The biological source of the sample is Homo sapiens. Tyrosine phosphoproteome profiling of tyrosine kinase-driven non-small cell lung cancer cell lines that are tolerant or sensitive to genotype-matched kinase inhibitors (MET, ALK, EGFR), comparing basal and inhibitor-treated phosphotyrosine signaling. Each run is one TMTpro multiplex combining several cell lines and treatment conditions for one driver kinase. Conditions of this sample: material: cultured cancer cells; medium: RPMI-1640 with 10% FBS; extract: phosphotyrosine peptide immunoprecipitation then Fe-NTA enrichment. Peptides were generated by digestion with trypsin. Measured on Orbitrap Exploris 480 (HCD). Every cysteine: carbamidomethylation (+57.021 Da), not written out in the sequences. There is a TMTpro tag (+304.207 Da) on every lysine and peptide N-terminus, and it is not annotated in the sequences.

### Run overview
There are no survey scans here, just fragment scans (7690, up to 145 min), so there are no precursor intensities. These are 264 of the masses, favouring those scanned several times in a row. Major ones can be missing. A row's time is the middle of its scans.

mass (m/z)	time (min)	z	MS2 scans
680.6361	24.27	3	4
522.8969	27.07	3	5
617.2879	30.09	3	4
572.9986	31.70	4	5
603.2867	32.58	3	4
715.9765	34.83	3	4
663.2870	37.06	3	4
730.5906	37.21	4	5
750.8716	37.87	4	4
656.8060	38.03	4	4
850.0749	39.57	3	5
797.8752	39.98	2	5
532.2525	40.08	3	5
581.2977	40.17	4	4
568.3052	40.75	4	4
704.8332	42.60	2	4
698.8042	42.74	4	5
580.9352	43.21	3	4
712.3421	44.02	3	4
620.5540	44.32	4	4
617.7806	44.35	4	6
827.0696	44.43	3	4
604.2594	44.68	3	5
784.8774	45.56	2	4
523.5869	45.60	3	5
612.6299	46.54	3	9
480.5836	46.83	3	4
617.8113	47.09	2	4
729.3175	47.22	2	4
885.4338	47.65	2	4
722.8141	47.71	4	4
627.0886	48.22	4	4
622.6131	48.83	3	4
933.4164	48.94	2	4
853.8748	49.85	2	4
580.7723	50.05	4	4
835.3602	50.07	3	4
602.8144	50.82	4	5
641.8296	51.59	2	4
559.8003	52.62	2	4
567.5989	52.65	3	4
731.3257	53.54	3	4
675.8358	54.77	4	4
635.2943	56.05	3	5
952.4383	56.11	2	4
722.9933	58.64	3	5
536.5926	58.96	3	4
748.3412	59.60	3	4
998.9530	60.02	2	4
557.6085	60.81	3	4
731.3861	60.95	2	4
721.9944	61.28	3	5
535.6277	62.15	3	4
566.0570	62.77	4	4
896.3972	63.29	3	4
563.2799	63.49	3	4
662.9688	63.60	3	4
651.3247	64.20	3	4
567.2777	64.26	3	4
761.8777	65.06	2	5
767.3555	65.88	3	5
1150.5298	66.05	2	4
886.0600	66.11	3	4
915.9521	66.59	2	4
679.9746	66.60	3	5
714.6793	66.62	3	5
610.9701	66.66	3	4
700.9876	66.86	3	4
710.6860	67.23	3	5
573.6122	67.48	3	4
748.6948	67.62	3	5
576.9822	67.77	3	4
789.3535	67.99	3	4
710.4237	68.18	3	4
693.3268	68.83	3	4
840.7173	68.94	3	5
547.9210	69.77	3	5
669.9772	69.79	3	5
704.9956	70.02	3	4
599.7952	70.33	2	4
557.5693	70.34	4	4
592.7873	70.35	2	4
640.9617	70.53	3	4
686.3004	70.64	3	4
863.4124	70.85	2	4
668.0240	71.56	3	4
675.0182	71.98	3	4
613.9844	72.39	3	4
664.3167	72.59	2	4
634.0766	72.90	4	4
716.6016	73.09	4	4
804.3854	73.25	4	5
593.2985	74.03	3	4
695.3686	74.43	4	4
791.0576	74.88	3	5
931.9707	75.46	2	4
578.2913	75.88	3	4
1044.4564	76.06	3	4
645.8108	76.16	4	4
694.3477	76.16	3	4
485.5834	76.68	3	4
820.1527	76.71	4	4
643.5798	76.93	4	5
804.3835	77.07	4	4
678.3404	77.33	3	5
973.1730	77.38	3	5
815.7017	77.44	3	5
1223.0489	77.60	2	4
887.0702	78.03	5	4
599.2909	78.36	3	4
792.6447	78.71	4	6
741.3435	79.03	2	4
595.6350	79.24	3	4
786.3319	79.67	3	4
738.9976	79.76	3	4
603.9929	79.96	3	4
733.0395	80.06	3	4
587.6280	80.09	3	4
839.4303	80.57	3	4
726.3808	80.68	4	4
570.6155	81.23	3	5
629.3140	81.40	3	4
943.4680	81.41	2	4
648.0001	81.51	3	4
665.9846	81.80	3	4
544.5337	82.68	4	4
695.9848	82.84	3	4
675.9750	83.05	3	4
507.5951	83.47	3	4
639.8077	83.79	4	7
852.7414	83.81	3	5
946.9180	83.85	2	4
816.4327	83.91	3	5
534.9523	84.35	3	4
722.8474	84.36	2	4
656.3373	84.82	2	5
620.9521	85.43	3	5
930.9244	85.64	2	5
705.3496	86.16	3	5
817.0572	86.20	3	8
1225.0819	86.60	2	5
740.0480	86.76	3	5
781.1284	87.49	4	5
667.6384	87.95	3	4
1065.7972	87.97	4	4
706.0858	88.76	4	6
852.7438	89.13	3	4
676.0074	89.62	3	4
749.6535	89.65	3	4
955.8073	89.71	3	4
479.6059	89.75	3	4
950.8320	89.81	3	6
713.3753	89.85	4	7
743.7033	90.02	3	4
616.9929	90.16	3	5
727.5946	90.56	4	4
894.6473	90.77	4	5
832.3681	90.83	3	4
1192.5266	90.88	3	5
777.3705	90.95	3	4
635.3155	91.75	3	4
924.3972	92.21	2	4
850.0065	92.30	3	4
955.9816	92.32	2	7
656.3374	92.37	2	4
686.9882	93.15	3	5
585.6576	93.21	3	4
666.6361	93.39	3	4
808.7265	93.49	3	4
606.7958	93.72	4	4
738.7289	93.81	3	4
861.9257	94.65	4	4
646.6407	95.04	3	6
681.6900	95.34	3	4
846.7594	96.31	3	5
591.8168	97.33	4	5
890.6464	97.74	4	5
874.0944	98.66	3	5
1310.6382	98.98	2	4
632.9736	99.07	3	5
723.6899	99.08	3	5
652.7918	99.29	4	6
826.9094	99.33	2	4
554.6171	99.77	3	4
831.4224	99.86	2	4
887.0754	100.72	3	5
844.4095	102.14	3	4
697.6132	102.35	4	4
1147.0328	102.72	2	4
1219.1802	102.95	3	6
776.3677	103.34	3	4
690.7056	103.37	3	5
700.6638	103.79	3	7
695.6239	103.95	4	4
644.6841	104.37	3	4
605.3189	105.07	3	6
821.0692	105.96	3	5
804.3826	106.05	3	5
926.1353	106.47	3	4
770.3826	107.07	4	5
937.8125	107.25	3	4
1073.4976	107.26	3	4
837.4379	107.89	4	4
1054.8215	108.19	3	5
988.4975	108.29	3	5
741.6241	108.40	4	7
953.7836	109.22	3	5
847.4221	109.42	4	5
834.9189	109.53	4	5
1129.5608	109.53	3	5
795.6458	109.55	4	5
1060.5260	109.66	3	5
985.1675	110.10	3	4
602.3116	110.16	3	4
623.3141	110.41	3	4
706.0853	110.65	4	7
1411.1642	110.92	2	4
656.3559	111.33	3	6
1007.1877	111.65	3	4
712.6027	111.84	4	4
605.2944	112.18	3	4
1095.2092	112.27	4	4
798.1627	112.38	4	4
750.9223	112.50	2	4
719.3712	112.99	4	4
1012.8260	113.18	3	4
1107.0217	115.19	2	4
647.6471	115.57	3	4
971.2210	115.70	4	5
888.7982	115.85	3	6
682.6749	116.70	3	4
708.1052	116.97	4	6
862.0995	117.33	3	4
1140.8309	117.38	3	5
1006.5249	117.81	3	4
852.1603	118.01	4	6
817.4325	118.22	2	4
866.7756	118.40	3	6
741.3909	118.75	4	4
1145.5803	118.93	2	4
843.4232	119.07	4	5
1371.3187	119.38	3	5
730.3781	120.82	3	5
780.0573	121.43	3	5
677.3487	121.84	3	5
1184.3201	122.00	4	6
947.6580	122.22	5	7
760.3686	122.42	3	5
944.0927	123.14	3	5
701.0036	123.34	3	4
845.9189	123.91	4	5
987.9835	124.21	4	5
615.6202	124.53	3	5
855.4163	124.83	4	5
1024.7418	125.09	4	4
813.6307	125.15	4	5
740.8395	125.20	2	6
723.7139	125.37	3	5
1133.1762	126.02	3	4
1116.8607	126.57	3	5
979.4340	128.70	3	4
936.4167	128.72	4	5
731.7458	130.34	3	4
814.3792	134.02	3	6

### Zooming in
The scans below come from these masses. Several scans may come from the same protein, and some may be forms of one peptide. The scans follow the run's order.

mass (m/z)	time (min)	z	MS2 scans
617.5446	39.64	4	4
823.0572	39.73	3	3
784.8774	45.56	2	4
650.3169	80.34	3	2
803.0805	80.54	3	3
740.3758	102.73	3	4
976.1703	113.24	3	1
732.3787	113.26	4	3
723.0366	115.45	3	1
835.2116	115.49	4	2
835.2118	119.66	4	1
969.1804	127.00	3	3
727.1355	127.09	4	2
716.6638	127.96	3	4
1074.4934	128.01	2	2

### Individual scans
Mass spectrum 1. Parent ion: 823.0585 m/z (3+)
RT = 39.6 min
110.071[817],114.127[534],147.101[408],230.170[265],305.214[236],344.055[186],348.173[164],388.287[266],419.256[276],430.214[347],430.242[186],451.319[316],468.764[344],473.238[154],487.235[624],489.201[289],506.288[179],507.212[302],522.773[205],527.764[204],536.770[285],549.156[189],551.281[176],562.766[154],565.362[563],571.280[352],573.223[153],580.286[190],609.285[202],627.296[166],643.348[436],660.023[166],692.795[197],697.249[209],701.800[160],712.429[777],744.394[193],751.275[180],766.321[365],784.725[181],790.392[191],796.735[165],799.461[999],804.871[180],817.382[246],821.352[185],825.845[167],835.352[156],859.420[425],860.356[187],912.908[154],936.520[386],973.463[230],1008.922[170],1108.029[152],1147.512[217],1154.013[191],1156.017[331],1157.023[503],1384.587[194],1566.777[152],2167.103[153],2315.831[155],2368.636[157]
Peak labels: y1 (451.319), y2 (565.362), y3 (712.429), y4 (799.461), y5 (936.520), y5 2+ (468.764), y10 2+ (804.871), y12 2+ (912.908), b1 (419.256), b2 (506.288), b3 (643.348), b4 (744.394), b5 (859.420), b5 2+ (430.214), b6 (973.463), b6 2+ (487.235), b7 2+ (536.770), b8 2+ (580.286), b9 2+ (701.800), b10 2+ (766.321), b14 2+ (1008.922), b7-H2O 2+ (527.764), b8-H2O 2+ (571.280), b9-H2O (1384.587), b9-H2O 2+ (692.795), b11-H2O 2+ (825.845), prec-H3PO4 3+ (790.392), prec-NH3 3+ (817.382), imm. H (110.071), cleaved tag (305.214)
Potential peptides:
1) NSHTDNVSY[Phospho]EHSFNK - fairly confident
Protein: Adhesion G-protein coupled receptor G6 (ADGRG6, Q86SQ4)

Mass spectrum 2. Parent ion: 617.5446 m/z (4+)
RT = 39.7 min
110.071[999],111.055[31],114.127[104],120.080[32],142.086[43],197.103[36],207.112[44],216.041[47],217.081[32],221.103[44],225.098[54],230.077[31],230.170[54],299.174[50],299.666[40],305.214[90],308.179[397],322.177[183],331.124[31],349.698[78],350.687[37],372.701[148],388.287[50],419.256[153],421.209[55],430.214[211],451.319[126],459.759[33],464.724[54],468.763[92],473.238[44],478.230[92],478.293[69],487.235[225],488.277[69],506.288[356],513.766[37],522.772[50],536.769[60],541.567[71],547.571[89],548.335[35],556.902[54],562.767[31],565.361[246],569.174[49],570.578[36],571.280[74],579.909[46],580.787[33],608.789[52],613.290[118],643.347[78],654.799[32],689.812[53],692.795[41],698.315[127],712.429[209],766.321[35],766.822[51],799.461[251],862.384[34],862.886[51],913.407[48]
The same neutral mass as scan 1, at another charge and at about the same time. Shared peaks include that scan's b6 2+, b7 2+, b10 2+, y1, y2, y3, y4 and y5 2+.
Peak labels: y1 (451.319), y2 (565.361), y3 (712.429), y4 (799.461), y5 2+ (468.763), y7 2+ (654.799), y8 2+ (698.315), y11 2+ (862.384), b1 (419.256), b2 (506.288), b3 (643.347), b3 2+ (322.177), b4 2+ (372.701), b5 2+ (430.214), b6 2+ (487.235), b7 2+ (536.769), b10 2+ (766.321), b11 3+ (556.902), y2-NH3 (548.335), y5-H2O 2+ (459.759), b2-H2O (488.277), b5-H2O 2+ (421.209), b6-H2O 2+ (478.230), b8-H2O 2+ (571.280), b9-H2O 2+ (692.795), a2 (478.293), prec-NH3 4+ (613.290), internal SH-CO (197.103), internal TD (217.081), internal SH (225.098), internal DN (230.077), internal TDN (331.124), imm. H (110.071), imm. F (120.080), imm. Y(ph) (216.041), cleaved tag (305.214), b10 2+ isotope (766.822), y11 2+ isotope (862.886)
Potential peptides:
1) NSHTDNVSY[Phospho]EHSFNK - confident
Protein: Adhesion G-protein coupled receptor G6 (ADGRG6, Q86SQ4)

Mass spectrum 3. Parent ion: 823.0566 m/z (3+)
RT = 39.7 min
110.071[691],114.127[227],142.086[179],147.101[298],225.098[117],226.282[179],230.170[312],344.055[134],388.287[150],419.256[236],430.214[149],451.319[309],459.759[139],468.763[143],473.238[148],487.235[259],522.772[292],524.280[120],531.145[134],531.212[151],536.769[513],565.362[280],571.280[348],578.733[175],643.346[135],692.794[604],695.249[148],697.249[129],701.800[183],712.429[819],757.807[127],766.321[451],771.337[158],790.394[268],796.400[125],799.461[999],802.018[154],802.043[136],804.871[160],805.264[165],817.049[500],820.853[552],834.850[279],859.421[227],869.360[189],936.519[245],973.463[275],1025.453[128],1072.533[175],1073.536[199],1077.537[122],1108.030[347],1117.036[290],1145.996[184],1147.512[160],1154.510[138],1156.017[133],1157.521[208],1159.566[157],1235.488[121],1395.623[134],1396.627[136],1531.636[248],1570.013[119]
The same neutral mass as scan 2, in a different charge state and at about the same time. The peaks in common include scan 2's b6 2+, b7 2+, b10 2+, y1, y2, y3, y4 and y5 2+.
Peak labels: y1 (451.319), y2 (565.362), y3 (712.429), y4 (799.461), y5 (936.519), y5 2+ (468.763), y8 (1395.623), y10 2+ (804.871), b1 (419.256), b3 (643.346), b5 (859.421), b5 2+ (430.214), b6 (973.463), b6 2+ (487.235), b7 (1072.533), b7 2+ (536.769), b8 (1159.566), b9 2+ (701.800), b10 (1531.636), b10 2+ (766.321), b11 2+ (834.850), y5-H2O 2+ (459.759), y6-H2O 2+ (524.280), b8-H2O 2+ (571.280), b9-H2O 2+ (692.794), b10-NH3 2+ (757.807), b12-H2O 2+ (869.360), prec-H3PO4 3+ (790.394), prec-H2O 3+ (817.049), internal SH (225.098), imm. H (110.071), b7 isotope (1073.536), y8 isotope (1396.627)
Potential peptides:
1) NSHTDNVSY[Phospho]EHSFNK - confident
Protein: Adhesion G-protein coupled receptor G6 (ADGRG6, Q86SQ4)

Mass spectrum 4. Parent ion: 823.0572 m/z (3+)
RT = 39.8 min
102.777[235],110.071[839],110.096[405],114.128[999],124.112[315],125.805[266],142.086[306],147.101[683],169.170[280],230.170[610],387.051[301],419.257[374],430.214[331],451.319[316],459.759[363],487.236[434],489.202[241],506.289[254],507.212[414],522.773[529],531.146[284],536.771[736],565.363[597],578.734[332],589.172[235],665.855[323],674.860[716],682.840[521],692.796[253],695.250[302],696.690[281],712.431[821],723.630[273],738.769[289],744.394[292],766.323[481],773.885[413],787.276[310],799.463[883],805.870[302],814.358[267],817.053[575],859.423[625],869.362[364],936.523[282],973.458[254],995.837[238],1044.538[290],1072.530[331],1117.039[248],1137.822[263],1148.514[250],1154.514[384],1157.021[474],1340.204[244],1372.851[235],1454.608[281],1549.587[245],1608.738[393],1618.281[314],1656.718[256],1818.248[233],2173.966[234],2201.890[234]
Same neutral mass as scan 2, in a different charge state and at about the same time. Shared peaks include that scan's b5 2+, b6 2+, b7 2+, b10 2+, y1, y2, y3 and y4.
Peak labels: y1 (451.319), y2 (565.363), y3 (712.431), y4 (799.463), y5 (936.523), y10 (1608.738), b1 (419.257), b2 (506.289), b4 (744.394), b5 (859.423), b5 2+ (430.214), b6 (973.458), b6 2+ (487.236), b7 (1072.530), b7 2+ (536.771), b10 2+ (766.323), y5-H2O 2+ (459.759), b9-H2O 2+ (692.796), b12-H2O 2+ (869.362), a7 (1044.538), prec-H2O 3+ (817.053), imm. H (110.071)
Potential peptides:
1) NSHTDNVSY[Phospho]EHSFNK - confident
Protein: Adhesion G-protein coupled receptor G6 (ADGRG6, Q86SQ4)

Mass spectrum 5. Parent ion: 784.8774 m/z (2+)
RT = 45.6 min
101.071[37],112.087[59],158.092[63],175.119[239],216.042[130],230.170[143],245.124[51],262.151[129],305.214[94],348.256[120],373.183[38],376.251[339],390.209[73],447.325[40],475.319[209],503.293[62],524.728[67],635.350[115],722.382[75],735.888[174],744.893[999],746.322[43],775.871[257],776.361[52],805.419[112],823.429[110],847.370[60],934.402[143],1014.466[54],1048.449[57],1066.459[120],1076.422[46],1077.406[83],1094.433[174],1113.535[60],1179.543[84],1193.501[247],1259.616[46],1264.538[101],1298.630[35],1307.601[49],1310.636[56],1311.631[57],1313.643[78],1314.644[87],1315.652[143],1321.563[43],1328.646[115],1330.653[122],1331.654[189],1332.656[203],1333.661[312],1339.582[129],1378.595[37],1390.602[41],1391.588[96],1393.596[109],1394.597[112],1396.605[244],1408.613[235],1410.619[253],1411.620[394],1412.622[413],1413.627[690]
Peak labels: y1 (175.119), y2 (262.151), y3 (390.209), y4 (503.293), y5 (746.322), y6 (847.370), y7 (934.402), y8 (1094.433), y9 (1193.501), b1 (376.251), b2 (475.319), b3 (635.350), b4 (722.382), b5 (823.429), b6 (1066.459), b7 (1179.543), b8 (1307.601), y1-NH3 (158.092), y2-NH3 (245.124), y3-NH3 (373.183), y8-H2O (1076.422), y8-NH3 (1077.406), b5-H2O (805.419), b6-H2O (1048.449), a1 (348.256), a2 (447.325), prec-H3PO4 2+ (735.888), prec-H2O 2+ (775.871), prec-NH3 2+ (776.361), imm. Q (101.071), imm. R-NH3 (112.087), imm. Y(ph) (216.042), cleaved tag (305.214)
Potential peptides:
1) AVCSTY[Phospho]LQSR - confident
Protein: Homeodomain-interacting protein kinase 1 (HIPK1, Q86Z02) (or a close relative)

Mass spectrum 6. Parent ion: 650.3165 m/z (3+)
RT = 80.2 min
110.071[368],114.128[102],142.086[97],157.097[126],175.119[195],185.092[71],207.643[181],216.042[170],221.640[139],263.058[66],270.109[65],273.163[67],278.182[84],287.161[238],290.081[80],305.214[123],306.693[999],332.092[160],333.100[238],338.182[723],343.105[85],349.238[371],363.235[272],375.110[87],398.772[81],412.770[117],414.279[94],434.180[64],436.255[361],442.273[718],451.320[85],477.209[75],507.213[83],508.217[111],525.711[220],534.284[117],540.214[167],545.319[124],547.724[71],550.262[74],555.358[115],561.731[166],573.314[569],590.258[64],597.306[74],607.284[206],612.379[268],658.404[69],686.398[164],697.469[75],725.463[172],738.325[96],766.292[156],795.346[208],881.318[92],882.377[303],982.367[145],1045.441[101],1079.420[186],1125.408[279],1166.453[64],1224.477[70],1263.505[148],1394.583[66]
Peak labels: y1 (175.119), y2 (338.182), y4 (550.262), y5 (607.284), y6 (738.325), y7 (795.346), y8 (882.377), y9 (1125.408), y10 (1224.477), y12 (1394.583), b1 (442.273), b1 2+ (221.640), b2 (555.358), b2 2+ (278.182), b3 (612.379), b3 2+ (306.693), b4 (725.463), b4 2+ (363.235), b5 2+ (412.770), b6 2+ (534.284), y5-NH3 (590.258), b8-H2O 2+ (597.306), a1 (414.279), a4 (697.469), internal GPD (270.109), internal VY[Phospho] (343.105), imm. H (110.071), imm. Y(ph) (216.042), cleaved tag (305.214)
Potential peptides:
1) HIGLVY[Phospho]SGMGPDYR - confident
Protein: Proteasome subunit alpha type-2 (PSMA2, P25787)

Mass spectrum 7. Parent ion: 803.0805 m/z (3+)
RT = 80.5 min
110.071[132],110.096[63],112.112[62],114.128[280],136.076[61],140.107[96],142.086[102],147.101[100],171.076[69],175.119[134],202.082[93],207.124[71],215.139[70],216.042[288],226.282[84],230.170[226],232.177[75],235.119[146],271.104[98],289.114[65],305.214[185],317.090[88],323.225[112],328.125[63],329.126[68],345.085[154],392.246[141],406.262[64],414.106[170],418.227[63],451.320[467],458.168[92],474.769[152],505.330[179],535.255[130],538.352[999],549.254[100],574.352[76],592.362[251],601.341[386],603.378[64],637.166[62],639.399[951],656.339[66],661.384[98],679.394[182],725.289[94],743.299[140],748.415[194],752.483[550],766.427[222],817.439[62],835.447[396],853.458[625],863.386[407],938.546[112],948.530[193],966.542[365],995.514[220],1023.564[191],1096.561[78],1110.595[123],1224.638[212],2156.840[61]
Peak labels: y1 (451.320), y2 (538.352), y3 (639.399), y4 (752.483), y5 (995.514), y6 (1096.561), b1 (392.246), b2 (505.330), b3 (592.362), b4 (679.394), b5 (766.427), b6 (853.458), b7 (966.542), b8 (1023.564), b9 (1110.595), b10 (1224.638), b3-H2O (574.352), b4-H2O (661.384), b5-H2O (748.415), b6-H2O (835.447), b7-H2O (948.530), a7 (938.546), internal SN (202.082), internal LT (215.139), internal SNS-H2O (271.104), internal SNS (289.114), internal TY[Phospho]-CO (317.090), internal TY[Phospho] (345.085), internal TY[Phospho]L (458.168), imm. Y (136.076), imm. Y(ph) (216.042), cleaved tag (305.214)
Potential peptides:
1) SLSSSSIGSNSTY[Phospho]LTSK - confident
Protein: Adhesion G-protein coupled receptor G6 (ADGRG6, Q86SQ4)

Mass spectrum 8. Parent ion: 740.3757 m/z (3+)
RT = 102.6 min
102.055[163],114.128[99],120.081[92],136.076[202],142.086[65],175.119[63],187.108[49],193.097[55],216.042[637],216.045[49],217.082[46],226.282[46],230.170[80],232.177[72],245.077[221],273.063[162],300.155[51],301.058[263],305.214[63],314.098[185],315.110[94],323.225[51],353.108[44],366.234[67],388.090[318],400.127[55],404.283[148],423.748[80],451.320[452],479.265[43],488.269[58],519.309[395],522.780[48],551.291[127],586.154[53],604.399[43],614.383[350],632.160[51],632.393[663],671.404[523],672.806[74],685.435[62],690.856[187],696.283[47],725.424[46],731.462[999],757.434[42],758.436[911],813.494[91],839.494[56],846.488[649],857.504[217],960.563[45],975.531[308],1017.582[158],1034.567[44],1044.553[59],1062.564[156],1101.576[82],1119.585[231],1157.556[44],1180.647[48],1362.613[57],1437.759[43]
Peak labels: y1 (451.320), y2 (614.383), y3 (671.404), y4 (758.436), y5 (857.504), y7 (1157.556), b1 (404.283), b2 (519.309), b3 (632.393), b4 (731.462), b5 (846.488), b6 (975.531), b7 (1062.564), b8 (1119.585), b9 (1362.613), y5-H2O (839.494), b7-H2O (1044.553), b8-H2O (1101.576), a3 (604.399), a7 (1034.567), internal VS (187.108), internal ES (217.082), internal DE (245.077), internal GY[Phospho]-CO (273.063), internal GY[Phospho] (301.058), internal SGY[Phospho] (388.090), internal GY[Phospho]V (400.127), imm. E (102.055), imm. Y (136.076), imm. Y(ph) (216.042), cleaved tag (305.214)
Potential peptides:
1) VDLVDESGY[Phospho]VSGYK - confident
Protein: Tubulin polymerization-promoting protein (TPPP, O94811)

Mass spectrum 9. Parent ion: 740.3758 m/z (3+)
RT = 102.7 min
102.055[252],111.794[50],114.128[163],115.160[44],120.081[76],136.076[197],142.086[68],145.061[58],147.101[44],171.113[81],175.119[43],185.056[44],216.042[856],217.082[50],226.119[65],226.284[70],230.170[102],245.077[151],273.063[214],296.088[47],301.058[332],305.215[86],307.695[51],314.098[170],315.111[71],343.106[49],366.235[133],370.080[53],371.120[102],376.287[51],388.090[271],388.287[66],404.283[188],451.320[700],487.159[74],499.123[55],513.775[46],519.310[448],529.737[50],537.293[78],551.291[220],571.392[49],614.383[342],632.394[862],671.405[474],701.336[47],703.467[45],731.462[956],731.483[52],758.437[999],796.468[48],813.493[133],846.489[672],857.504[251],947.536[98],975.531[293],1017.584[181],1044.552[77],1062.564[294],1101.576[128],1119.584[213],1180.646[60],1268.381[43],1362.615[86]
The same precursor as scan 8 and at about the same time. Shared peaks include scan 8's b7, b8, b9, y1, y2, y3, y4 and y5.
Peak labels: y1 (451.320), y2 (614.383), y2 2+ (307.695), y3 (671.405), y4 (758.437), y5 (857.504), b1 (404.283), b2 (519.310), b3 (632.394), b4 (731.462), b5 (846.489), b6 (975.531), b7 (1062.564), b8 (1119.584), b9 (1362.615), b7-H2O (1044.552), b8-H2O (1101.576), a1 (376.287), a4 (703.467), a6 (947.536), internal SG (145.061), internal ES (217.082), internal DE (245.077), internal GY[Phospho]-CO (273.063), internal GY[Phospho] (301.058), internal Y[Phospho]V-CO (315.111), internal Y[Phospho]V (343.106), internal SGY[Phospho]-H2O (370.080), internal SGY[Phospho] (388.090), internal SGY[Phospho]V (487.159), imm. E (102.055), imm. Y (136.076), imm. Y(ph) (216.042), cleaved tag (305.215)
Potential peptides:
1) VDLVDESGY[Phospho]VSGYK - confident
Protein: Tubulin polymerization-promoting protein (TPPP, O94811)

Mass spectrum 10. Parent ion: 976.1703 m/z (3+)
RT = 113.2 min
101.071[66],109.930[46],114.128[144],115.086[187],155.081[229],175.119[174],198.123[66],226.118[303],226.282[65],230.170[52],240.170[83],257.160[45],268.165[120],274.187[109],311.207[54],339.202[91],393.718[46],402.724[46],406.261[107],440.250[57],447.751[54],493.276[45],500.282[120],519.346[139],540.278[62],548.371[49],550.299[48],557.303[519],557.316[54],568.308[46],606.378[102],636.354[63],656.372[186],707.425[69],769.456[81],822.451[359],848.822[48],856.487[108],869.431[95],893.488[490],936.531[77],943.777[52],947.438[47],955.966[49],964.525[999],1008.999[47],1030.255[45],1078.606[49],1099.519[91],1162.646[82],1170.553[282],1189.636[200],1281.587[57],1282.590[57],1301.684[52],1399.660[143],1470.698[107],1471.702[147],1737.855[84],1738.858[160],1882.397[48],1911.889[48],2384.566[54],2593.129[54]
Peak labels: y1 (175.119), y2 (274.187), y4 (500.282), y5 (557.303), y6 (656.372), y7 (769.456), y8 (856.487), y9 (1099.519), y10 (1170.553), y12 (1399.660), y13 (1470.698), y16 (1737.855), y16 2+ (869.431), b1 (406.261), b2 (519.346), b3 (606.378), b4 (707.425), b5 (822.451), b6 (893.488), b7 (964.525), b9 (1189.636), y2-NH3 (257.160), y5-NH3 (540.278), y11-NH3 (1281.587), y19-NH3 2+ (1008.999), a7 (936.531), internal PG (155.081), internal PQ-CO (198.123), internal PQ (226.118), internal PGL (268.165), internal PGLA (339.202), internal PGLAT (440.250), internal PQPGL (493.276), internal PGLATQ (568.308), imm. Q (101.071), y11-NH3 isotope (1282.590), y13 isotope (1471.702), y16 isotope (1738.858)
Potential peptides:
1) TLSTDAAPQPGLATQAY[Phospho]SLVGPEVR - confident
Protein: CXADR-like membrane protein (CLMP, Q9H6B4)

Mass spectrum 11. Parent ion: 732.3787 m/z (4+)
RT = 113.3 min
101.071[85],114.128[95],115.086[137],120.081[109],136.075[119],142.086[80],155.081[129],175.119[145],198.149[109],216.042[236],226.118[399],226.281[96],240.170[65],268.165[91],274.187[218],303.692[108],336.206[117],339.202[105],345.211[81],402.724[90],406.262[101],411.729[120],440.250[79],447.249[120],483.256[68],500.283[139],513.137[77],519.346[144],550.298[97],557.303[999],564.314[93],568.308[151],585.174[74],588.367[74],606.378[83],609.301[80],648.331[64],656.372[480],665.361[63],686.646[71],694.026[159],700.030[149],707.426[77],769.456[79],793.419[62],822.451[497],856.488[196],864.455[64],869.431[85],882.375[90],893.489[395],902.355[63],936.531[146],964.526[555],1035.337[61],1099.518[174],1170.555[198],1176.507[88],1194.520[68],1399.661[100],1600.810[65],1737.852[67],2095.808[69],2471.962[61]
Same neutral mass as scan 10, at another charge and at about the same time. The peaks in common include that scan's y6, y7, y8, y9, y10, y12, y16 and y16 2+.
Peak labels: y1 (175.119), y2 (274.187), y4 (500.283), y5 (557.303), y6 (656.372), y7 (769.456), y8 (856.488), y9 (1099.518), y10 (1170.555), y12 (1399.661), y16 (1737.852), y16 2+ (869.431), b1 (406.262), b2 (519.346), b3 (606.378), b4 (707.426), b5 (822.451), b6 (893.489), b7 (964.526), y4-NH3 (483.256), b3-H2O (588.367), a7 (936.531), internal PG (155.081), internal PQ (226.118), internal PGL (268.165), internal PGLA (339.202), internal PGLAT (440.250), internal PQPGLA (564.314), internal PGLATQ (568.308), imm. Q (101.071), imm. Y (136.075), imm. Y(ph) (216.042)
Potential peptides:
1) TLSTDAAPQPGLATQAY[Phospho]SLVGPEVR - confident
Protein: CXADR-like membrane protein (CLMP, Q9H6B4)

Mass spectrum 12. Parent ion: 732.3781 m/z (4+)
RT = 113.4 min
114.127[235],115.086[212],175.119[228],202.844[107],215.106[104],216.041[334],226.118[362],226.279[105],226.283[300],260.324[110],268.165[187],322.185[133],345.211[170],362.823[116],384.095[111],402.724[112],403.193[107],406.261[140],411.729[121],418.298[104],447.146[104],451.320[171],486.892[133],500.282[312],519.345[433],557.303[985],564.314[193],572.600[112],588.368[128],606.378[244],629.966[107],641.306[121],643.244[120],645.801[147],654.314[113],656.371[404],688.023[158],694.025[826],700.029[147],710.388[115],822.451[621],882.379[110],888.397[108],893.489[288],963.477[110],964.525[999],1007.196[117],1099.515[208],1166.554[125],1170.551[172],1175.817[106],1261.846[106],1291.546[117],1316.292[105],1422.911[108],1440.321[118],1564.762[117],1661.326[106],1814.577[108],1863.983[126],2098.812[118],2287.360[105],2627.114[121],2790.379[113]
Same precursor as scan 11 and at about the same time. The peaks in common include that scan's b6, b7, y1, y4, y5, y6, y9 and y10.
Peak labels: y1 (175.119), y4 (500.282), y5 (557.303), y6 (656.371), y9 (1099.515), y10 (1170.551), b1 (406.261), b2 (519.345), b3 (606.378), b5 (822.451), b6 (893.489), b7 (964.525), b3-H2O (588.368), internal PQ (226.118), internal PGL (268.165), internal PQPGLA (564.314), imm. Y(ph) (216.041)
Potential peptides:
1) TLSTDAAPQPGLATQAY[Phospho]SLVGPEVR - confident
Protein: CXADR-like membrane protein (CLMP, Q9H6B4)

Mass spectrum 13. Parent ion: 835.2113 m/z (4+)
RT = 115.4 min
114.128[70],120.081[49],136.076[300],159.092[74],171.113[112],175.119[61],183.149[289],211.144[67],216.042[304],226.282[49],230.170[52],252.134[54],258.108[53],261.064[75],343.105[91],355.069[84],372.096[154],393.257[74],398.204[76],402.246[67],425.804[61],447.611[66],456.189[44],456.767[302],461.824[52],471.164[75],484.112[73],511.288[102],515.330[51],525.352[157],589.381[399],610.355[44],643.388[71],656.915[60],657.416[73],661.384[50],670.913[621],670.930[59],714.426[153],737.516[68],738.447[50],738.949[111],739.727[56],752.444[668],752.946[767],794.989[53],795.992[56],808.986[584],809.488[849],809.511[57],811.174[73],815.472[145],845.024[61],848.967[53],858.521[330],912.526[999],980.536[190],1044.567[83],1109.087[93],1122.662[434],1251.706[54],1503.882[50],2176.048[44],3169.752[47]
Peak labels: y1 (175.119), y3 (402.246), y4 (515.330), y5 (643.388), y6 (714.426), y7 (815.472), y8 (912.526), y8 2+ (456.767), y10 (1122.662), y11 (1251.706), b1 (737.516), b2 2+ (425.804), b4 2+ (525.352), b5 2+ (589.381), b6 2+ (670.913), b7 (1503.882), b7 2+ (752.444), b8 2+ (808.986), b9 2+ (858.521), internal PI-CO (183.149), internal PI (211.144), internal QE (258.108), internal VY[Phospho] (343.105), internal Y[Phospho]Q (372.096), internal PTAQ (398.204), internal LVY[Phospho] (456.189), internal VY[Phospho]Q (471.164), internal PTAQL (511.288), internal PTAQLV (610.355), imm. Y (136.076), imm. Y(ph) (216.042), b7 2+ isotope (752.946), b8 2+ isotope (809.488)
Potential peptides:
1) KLAQQYYLVY[Phospho]QEPIPTAQLVQR - confident
Protein: Proteasome subunit alpha type-2 (PSMA2, P25787)

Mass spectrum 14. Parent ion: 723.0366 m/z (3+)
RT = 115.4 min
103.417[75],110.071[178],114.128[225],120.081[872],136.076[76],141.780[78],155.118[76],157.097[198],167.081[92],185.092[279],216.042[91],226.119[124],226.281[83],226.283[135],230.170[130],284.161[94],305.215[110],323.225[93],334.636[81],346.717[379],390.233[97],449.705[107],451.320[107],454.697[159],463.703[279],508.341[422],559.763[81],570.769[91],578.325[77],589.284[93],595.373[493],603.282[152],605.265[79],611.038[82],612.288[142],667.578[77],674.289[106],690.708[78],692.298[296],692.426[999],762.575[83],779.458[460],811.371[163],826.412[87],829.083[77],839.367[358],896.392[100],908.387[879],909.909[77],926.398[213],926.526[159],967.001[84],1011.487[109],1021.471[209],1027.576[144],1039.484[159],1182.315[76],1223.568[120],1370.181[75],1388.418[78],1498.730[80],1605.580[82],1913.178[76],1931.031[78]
Peak labels: y1 (451.320), y2 (508.341), y3 (595.373), y4 (692.426), y4 2+ (346.717), y5 (779.458), y5 2+ (390.233), y6 (926.526), y7 (1027.576), b2 (605.265), b3 (692.298), b4 (839.367), b5 (926.398), b6 (1039.484), b3-H2O (674.289), b5-H2O (908.387), b6-H2O (1021.471), b8-H2O (1223.568), a4 (811.371), a6 (1011.487), internal SP-CO (157.097), internal SP-H2O (167.081), internal SP (185.092), imm. F (120.081), imm. Y (136.076), imm. Y(ph) (216.042), cleaved tag (305.215)
Potential peptides:
1) GY[Phospho]SFSLTTFSPSGK - confident
Protein: Proteasome subunit alpha type-2 (PSMA2, P25787)

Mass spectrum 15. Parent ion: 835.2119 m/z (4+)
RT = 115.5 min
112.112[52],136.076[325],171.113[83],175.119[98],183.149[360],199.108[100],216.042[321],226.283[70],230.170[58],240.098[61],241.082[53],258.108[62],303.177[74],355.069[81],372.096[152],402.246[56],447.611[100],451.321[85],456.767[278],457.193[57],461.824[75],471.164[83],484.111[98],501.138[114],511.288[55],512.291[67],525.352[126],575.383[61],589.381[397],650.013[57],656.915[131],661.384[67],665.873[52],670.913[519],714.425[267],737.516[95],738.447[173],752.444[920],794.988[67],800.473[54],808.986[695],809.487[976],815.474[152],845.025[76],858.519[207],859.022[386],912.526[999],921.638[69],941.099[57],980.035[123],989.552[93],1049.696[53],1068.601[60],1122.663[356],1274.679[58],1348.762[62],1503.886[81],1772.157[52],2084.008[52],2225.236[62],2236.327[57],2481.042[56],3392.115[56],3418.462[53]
Same precursor as scan 13 and at about the same time. Recurring here: scan 13's b9 2+, y1, y3, y6, y7, y8, y8 2+ and y10.
Peak labels: y1 (175.119), y2 (303.177), y3 (402.246), y6 (714.425), y7 (815.474), y8 (912.526), y8 2+ (456.767), y10 (1122.663), b1 (737.516), b3 (921.638), b4 (1049.696), b4 2+ (525.352), b5 2+ (589.381), b6 2+ (670.913), b7 (1503.886), b7 2+ (752.444), b8 2+ (808.986), b9 2+ (858.519), b10 2+ (980.035), b8-NH3 2+ (800.473), internal PT-CO (171.113), internal PT (199.108), internal QE-H2O (240.098), internal QE (258.108), internal Y[Phospho]Q (372.096), internal VY[Phospho]Q (471.164), internal Y[Phospho]QE (501.138), internal PTAQL (511.288), imm. Y (136.076), imm. Y(ph) (216.042), b8 2+ isotope (809.487), b9 2+ isotope (859.022)
Potential peptides:
1) KLAQQYYLVY[Phospho]QEPIPTAQLVQR - confident
Protein: Proteasome subunit alpha type-2 (PSMA2, P25787)

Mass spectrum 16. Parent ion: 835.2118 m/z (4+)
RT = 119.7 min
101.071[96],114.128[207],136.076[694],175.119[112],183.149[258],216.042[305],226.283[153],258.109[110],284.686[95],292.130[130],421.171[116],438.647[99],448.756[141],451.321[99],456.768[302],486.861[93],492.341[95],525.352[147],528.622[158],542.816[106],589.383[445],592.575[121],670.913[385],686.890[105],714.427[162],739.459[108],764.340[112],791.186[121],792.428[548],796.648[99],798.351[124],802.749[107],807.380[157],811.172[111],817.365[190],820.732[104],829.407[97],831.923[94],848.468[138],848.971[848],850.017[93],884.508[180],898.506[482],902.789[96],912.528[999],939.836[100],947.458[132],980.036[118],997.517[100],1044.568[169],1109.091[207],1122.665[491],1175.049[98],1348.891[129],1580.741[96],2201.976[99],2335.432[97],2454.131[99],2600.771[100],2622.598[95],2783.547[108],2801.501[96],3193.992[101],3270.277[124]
Same precursor as scan 15, but 4 min later. A modification may sit on another residue here, which would move the fragments between the two sites. Shared peaks include that scan's b5 2+, b6 2+, b10 2+, y1, y6, y8, y8 2+ and y10.
Peak labels: y1 (175.119), y6 (714.427), y8 (912.528), y8 2+ (456.768), y10 (1122.665), b4 2+ (525.352), b5 2+ (589.383), b6 2+ (670.913), b7 2+ (792.428), b8 2+ (848.971), b9 2+ (898.506), b10 2+ (980.036), internal QE (258.109), internal QY (292.130), internal YQE (421.171), imm. Q (101.071), imm. Y (136.076), imm. Y(ph) (216.042)
Potential peptides:
1) KLAQQYY[Phospho]LVYQEPIPTAQLVQR - fairly confident
Protein: Proteasome subunit alpha type-2 (PSMA2, P25787)

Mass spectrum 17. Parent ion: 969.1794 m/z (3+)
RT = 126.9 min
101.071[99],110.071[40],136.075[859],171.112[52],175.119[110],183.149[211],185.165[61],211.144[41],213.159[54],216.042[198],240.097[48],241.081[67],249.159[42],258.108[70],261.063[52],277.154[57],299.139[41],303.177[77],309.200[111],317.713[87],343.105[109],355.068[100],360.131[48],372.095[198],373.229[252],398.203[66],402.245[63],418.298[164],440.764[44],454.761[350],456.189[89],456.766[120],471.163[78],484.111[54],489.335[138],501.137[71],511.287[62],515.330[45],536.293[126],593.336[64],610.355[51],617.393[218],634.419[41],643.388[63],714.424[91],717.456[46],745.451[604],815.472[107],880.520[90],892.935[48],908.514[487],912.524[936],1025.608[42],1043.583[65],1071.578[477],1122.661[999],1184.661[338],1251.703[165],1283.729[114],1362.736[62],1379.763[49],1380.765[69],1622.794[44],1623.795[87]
Relative to scan 13, the neutral mass is about 432.30 Da lighter. Recurring here: scan 13's y4, y5, y6, y7, y8, y8 2+, y10 and y11. Shifted by that mass: scan 13's b7 to 1071.578 (b6 here).
Peak labels: y1 (175.119), y2 (303.177), y3 (402.245), y4 (515.330), y5 (643.388), y6 (714.424), y7 (815.472), y8 (912.524), y8 2+ (456.766), y9 (1025.608), y10 (1122.661), y11 (1251.703), y12 (1379.763), y13 (1622.794), b1 (418.298), b2 (489.335), b3 (617.393), b4 (745.451), b5 (908.514), b6 (1071.578), b7 (1184.661), b8 (1283.729), y12-NH3 (1362.736), a4 (717.456), a5 (880.520), a6 (1043.583), internal PI-CO (183.149), internal LV-CO (185.165), internal PI (211.144), internal LV (213.159), internal QE-H2O (240.097), internal YL-CO (249.159), internal QE (258.108), internal YL (277.154), internal VY[Phospho] (343.105), internal Y[Phospho]Q (372.095), internal PTAQ (398.203), internal LVY[Phospho] (456.189), internal VY[Phospho]Q (471.163), internal Y[Phospho]QE (501.137), internal PTAQL (511.287), internal PTAQLV (610.355), imm. Q (101.071), imm. Y (136.075), imm. Y(ph) (216.042), y12 isotope (1380.765)
Potential peptides:
1) LAQQYYLVY[Phospho]QEPIPTAQLVQR - confident
Protein: Proteasome subunit alpha type-2 (PSMA2, P25787)

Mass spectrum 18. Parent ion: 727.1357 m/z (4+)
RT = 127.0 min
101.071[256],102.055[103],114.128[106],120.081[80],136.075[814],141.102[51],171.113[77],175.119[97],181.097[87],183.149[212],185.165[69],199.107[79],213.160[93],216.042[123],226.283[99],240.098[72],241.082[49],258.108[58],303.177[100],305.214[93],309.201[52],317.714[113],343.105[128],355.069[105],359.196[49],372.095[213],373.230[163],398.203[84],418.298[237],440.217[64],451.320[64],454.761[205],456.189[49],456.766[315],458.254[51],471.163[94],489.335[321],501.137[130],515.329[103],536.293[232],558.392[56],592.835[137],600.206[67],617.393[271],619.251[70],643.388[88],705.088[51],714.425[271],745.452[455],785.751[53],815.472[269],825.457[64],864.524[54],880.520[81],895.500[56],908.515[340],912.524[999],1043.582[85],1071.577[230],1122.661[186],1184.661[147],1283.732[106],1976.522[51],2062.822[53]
The same neutral mass as scan 17, at another charge and at about the same time. The peaks in common include scan 17's y2, y4, y5, y6, y7, y8, y8 2+ and y10.
Peak labels: y1 (175.119), y2 (303.177), y4 (515.329), y5 (643.388), y6 (714.425), y7 (815.472), y8 (912.524), y8 2+ (456.766), y10 (1122.661), b1 (418.298), b2 (489.335), b3 (617.393), b4 (745.452), b5 (908.515), b6 (1071.577), b7 (1184.661), b8 (1283.732), y8-NH3 (895.500), a5 (880.520), a6 (1043.582), internal PT-CO (171.113), internal PT-H2O (181.097), internal LV-CO (185.165), internal PT (199.107), internal LV (213.160), internal QE-H2O (240.098), internal QE (258.108), internal VY[Phospho] (343.105), internal Y[Phospho]Q (372.095), internal PTAQ (398.203), internal YYL (440.217), internal LVY[Phospho] (456.189), internal VY[Phospho]Q (471.163), internal Y[Phospho]QE (501.137), internal VY[Phospho]QE (600.206), internal YLVY[Phospho] (619.251), imm. Q (101.071), imm. E (102.055), imm. Y (136.075), imm. Y(ph) (216.042), cleaved tag (305.214)
Potential peptides:
1) LAQQYYLVY[Phospho]QEPIPTAQLVQR - confident
Protein: Proteasome subunit alpha type-2 (PSMA2, P25787)

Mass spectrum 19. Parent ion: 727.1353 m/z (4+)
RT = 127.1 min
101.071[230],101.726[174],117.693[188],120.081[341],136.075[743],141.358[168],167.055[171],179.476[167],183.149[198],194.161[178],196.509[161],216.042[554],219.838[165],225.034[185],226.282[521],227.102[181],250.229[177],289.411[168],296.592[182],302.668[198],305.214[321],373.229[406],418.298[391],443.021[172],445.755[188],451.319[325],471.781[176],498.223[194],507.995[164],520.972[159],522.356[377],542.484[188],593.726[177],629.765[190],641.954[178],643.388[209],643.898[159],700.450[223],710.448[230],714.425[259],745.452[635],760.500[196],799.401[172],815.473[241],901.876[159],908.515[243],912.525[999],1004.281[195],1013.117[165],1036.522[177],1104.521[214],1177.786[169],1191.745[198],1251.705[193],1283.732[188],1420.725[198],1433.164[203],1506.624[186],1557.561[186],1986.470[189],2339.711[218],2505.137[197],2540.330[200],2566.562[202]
The same precursor as scan 18 and at about the same time. The peaks in common include that scan's b1, b4, b5, b8, y5, y6, y7 and y8.
Peak labels: y5 (643.388), y6 (714.425), y7 (815.473), y8 (912.525), y11 (1251.705), b1 (418.298), b4 (745.452), b5 (908.515), b8 (1283.732), imm. Q (101.071), imm. Y (136.075), imm. Y(ph) (216.042), cleaved tag (305.214)
Potential peptides:
1) LAQQYYLVY[Phospho]QEPIPTAQLVQR - leaning
2) LAQQYY[Phospho]LVYQEPIPTAQLVQR - doubtful
Protein: Proteasome subunit alpha type-2 (PSMA2, P25787)

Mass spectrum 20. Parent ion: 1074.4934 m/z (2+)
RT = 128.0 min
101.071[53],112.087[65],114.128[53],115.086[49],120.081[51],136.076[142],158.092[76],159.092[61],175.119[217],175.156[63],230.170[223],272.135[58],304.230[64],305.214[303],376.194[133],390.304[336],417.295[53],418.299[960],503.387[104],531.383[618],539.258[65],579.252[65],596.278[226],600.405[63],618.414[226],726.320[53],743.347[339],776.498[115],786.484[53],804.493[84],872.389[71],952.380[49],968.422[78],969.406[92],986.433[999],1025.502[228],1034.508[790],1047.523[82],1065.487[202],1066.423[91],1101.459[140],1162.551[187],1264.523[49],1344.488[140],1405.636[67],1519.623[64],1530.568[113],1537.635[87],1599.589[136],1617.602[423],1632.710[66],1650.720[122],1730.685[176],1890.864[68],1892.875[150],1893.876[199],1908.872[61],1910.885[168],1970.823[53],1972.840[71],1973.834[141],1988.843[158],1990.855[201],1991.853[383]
Peak labels: y1 (175.119), y3 (376.194), y4 (539.258), y5 (596.278), y6 (743.347), y7 (872.389), y8 (986.433), y9 (1101.459), y10 (1344.488), y11 (1530.568), y12 (1617.602), y13 (1730.685), b1 (418.299), b2 (531.383), b3 (618.414), b4 (804.493), b5 (1047.523), b6 (1162.551), b8 (1405.636), y1-NH3 (158.092), y2-NH3 (272.135), y5-NH3 (579.252), y6-NH3 (726.320), y8-H2O (968.422), y8-NH3 (969.406), y12-H2O (1599.589), b3-H2O (600.405), b4-H2O (786.484), a1 (390.304), a2 (503.387), a4 (776.498), prec-H3PO4 2+ (1025.502), prec-H2O 2+ (1065.487), imm. R-NH3 (112.087), imm. F (120.081), imm. Y (136.076), imm. W (159.092), cleaved tag (305.214)
Potential peptides:
1) LISWY[Phospho]DNEFGYSNR - confident
Protein: Glyceraldehyde-3-phosphate dehydrogenase (GAPDH, P04406)

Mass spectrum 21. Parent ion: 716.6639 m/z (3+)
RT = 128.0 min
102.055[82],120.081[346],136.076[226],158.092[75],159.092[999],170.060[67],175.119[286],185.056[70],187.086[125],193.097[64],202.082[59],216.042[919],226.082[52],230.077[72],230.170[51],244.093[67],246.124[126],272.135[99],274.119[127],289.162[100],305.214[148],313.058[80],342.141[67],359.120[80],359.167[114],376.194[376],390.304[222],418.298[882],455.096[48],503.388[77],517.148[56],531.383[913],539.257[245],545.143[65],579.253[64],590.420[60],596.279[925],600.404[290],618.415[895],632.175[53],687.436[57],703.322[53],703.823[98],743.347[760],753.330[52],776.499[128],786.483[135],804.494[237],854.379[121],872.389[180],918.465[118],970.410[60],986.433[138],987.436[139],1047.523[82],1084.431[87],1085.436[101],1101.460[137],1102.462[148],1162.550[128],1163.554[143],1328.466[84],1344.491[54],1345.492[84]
The same neutral mass as scan 20, in a different charge state and at about the same time. The peaks in common include that scan's y3, y4, y5, y6, y7, y8, y9 and y10.
Peak labels: y1 (175.119), y2 (289.162), y3 (376.194), y4 (539.257), y5 (596.279), y6 (743.347), y7 (872.389), y8 (986.433), y9 (1101.460), y10 (1344.491), b1 (418.298), b2 (531.383), b3 (618.415), b4 (804.494), b5 (1047.523), b6 (1162.550), y1-NH3 (158.092), y2-NH3 (272.135), y3-NH3 (359.167), y5-NH3 (579.253), y7-H2O (854.379), y9-NH3 (1084.431), b3-H2O (600.404), b4-H2O (786.483), a1 (390.304), a2 (503.388), a3 (590.420), a4 (776.499), internal SN (202.082), internal NE-H2O (226.082), internal DN (230.077), internal NE (244.093), internal SW-CO (246.124), internal SW (274.119), internal DNE (359.120), internal SWY[Phospho] (517.148), internal WY[Phospho]D (545.143), internal SWY[Phospho]D (632.175), imm. E (102.055), imm. F (120.081), imm. Y (136.076), imm. W (159.092), imm. Y(ph) (216.042), cleaved tag (305.214), y8 isotope (987.436), y9-NH3 isotope (1085.436), y9 isotope (1102.462), b6 isotope (1163.554), y10 isotope (1345.492)
Potential peptides:
1) LISWY[Phospho]DNEFGYSNR - confident
Protein: Glyceraldehyde-3-phosphate dehydrogenase (GAPDH, P04406)

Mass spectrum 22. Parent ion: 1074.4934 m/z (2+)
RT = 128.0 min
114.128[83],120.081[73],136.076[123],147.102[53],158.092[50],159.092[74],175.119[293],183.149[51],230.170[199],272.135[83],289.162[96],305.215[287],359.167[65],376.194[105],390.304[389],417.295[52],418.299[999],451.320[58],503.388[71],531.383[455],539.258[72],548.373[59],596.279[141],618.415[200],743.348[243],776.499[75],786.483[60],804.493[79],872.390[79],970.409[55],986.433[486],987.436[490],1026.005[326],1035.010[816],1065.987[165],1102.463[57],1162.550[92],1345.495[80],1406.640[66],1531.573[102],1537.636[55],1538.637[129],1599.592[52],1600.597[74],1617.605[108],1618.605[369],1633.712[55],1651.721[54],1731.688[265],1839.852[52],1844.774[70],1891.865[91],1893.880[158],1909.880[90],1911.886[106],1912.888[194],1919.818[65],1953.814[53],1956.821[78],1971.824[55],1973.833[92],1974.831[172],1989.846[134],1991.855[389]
Same precursor as scan 20 and at about the same time. Recurring here: scan 20's y1, y3, y4, y5, y6, y7, y8 and y12.
Peak labels: y1 (175.119), y2 (289.162), y3 (376.194), y4 (539.258), y5 (596.279), y6 (743.348), y7 (872.390), y8 (986.433), y12 (1617.605), b1 (418.299), b2 (531.383), b3 (618.415), b4 (804.493), b6 (1162.550), y1-NH3 (158.092), y2-NH3 (272.135), y3-NH3 (359.167), y12-H2O (1599.592), b4-H2O (786.483), a1 (390.304), a2 (503.388), a4 (776.499), prec-NH3 2+ (1065.987), imm. F (120.081), imm. Y (136.076), imm. W (159.092), cleaved tag (305.215), y8 isotope (987.436), y12-H2O isotope (1600.597)
Potential peptides:
1) LISWY[Phospho]DNEFGYSNR - confident
Protein: Glyceraldehyde-3-phosphate dehydrogenase (GAPDH, P04406)

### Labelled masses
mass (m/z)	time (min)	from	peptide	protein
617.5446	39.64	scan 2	NSHTDNVSY[Phospho]EHSFNK	ADGRG6
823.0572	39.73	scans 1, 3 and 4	NSHTDNVSY[Phospho]EHSFNK	ADGRG6
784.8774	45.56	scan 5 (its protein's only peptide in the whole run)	AVCSTY[Phospho]LQSR	HIPK1 (or a close relative) (rests on one peptide)
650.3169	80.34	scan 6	HIGLVY[Phospho]SGMGPDYR	PSMA2
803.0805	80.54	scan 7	SLSSSSIGSNSTY[Phospho]LTSK	ADGRG6
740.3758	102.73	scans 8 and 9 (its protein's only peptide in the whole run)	VDLVDESGY[Phospho]VSGYK	TPPP (rests on one peptide)
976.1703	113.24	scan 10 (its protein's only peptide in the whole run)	TLSTDAAPQPGLATQAY[Phospho]SLVGPEVR	CLMP (rests on one peptide)
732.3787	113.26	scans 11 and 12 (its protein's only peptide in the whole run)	TLSTDAAPQPGLATQAY[Phospho]SLVGPEVR	CLMP (rests on one peptide)
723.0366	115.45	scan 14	GY[Phospho]SFSLTTFSPSGK	PSMA2
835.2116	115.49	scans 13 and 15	KLAQQYYLVY[Phospho]QEPIPTAQLVQR	PSMA2
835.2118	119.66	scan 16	KLAQQYY[Phospho]LVYQEPIPTAQLVQR	PSMA2
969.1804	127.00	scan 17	LAQQYYLVY[Phospho]QEPIPTAQLVQR	PSMA2
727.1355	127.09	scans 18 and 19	LAQQYYLVY[Phospho]QEPIPTAQLVQR	PSMA2
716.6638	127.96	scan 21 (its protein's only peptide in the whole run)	LISWY[Phospho]DNEFGYSNR	GAPDH (rests on one peptide)
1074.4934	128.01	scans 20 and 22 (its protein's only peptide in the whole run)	LISWY[Phospho]DNEFGYSNR	GAPDH (rests on one peptide)

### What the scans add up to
- Scans 1, 2, 3, 4 and 7: 2 peptides of Adhesion G-protein coupled receptor G6 (ADGRG6, Q86SQ4). These scans cover residues 1160-1176 and 1188-1202 of its 1221 residues.
- Scans 6, 13, 14, 15, 16, 17, 18 and 19: 4 peptides of Proteasome subunit alpha type-2 (PSMA2, P25787). These scans cover residues 5-18, 71-84 and 92-113 of its 234 residues.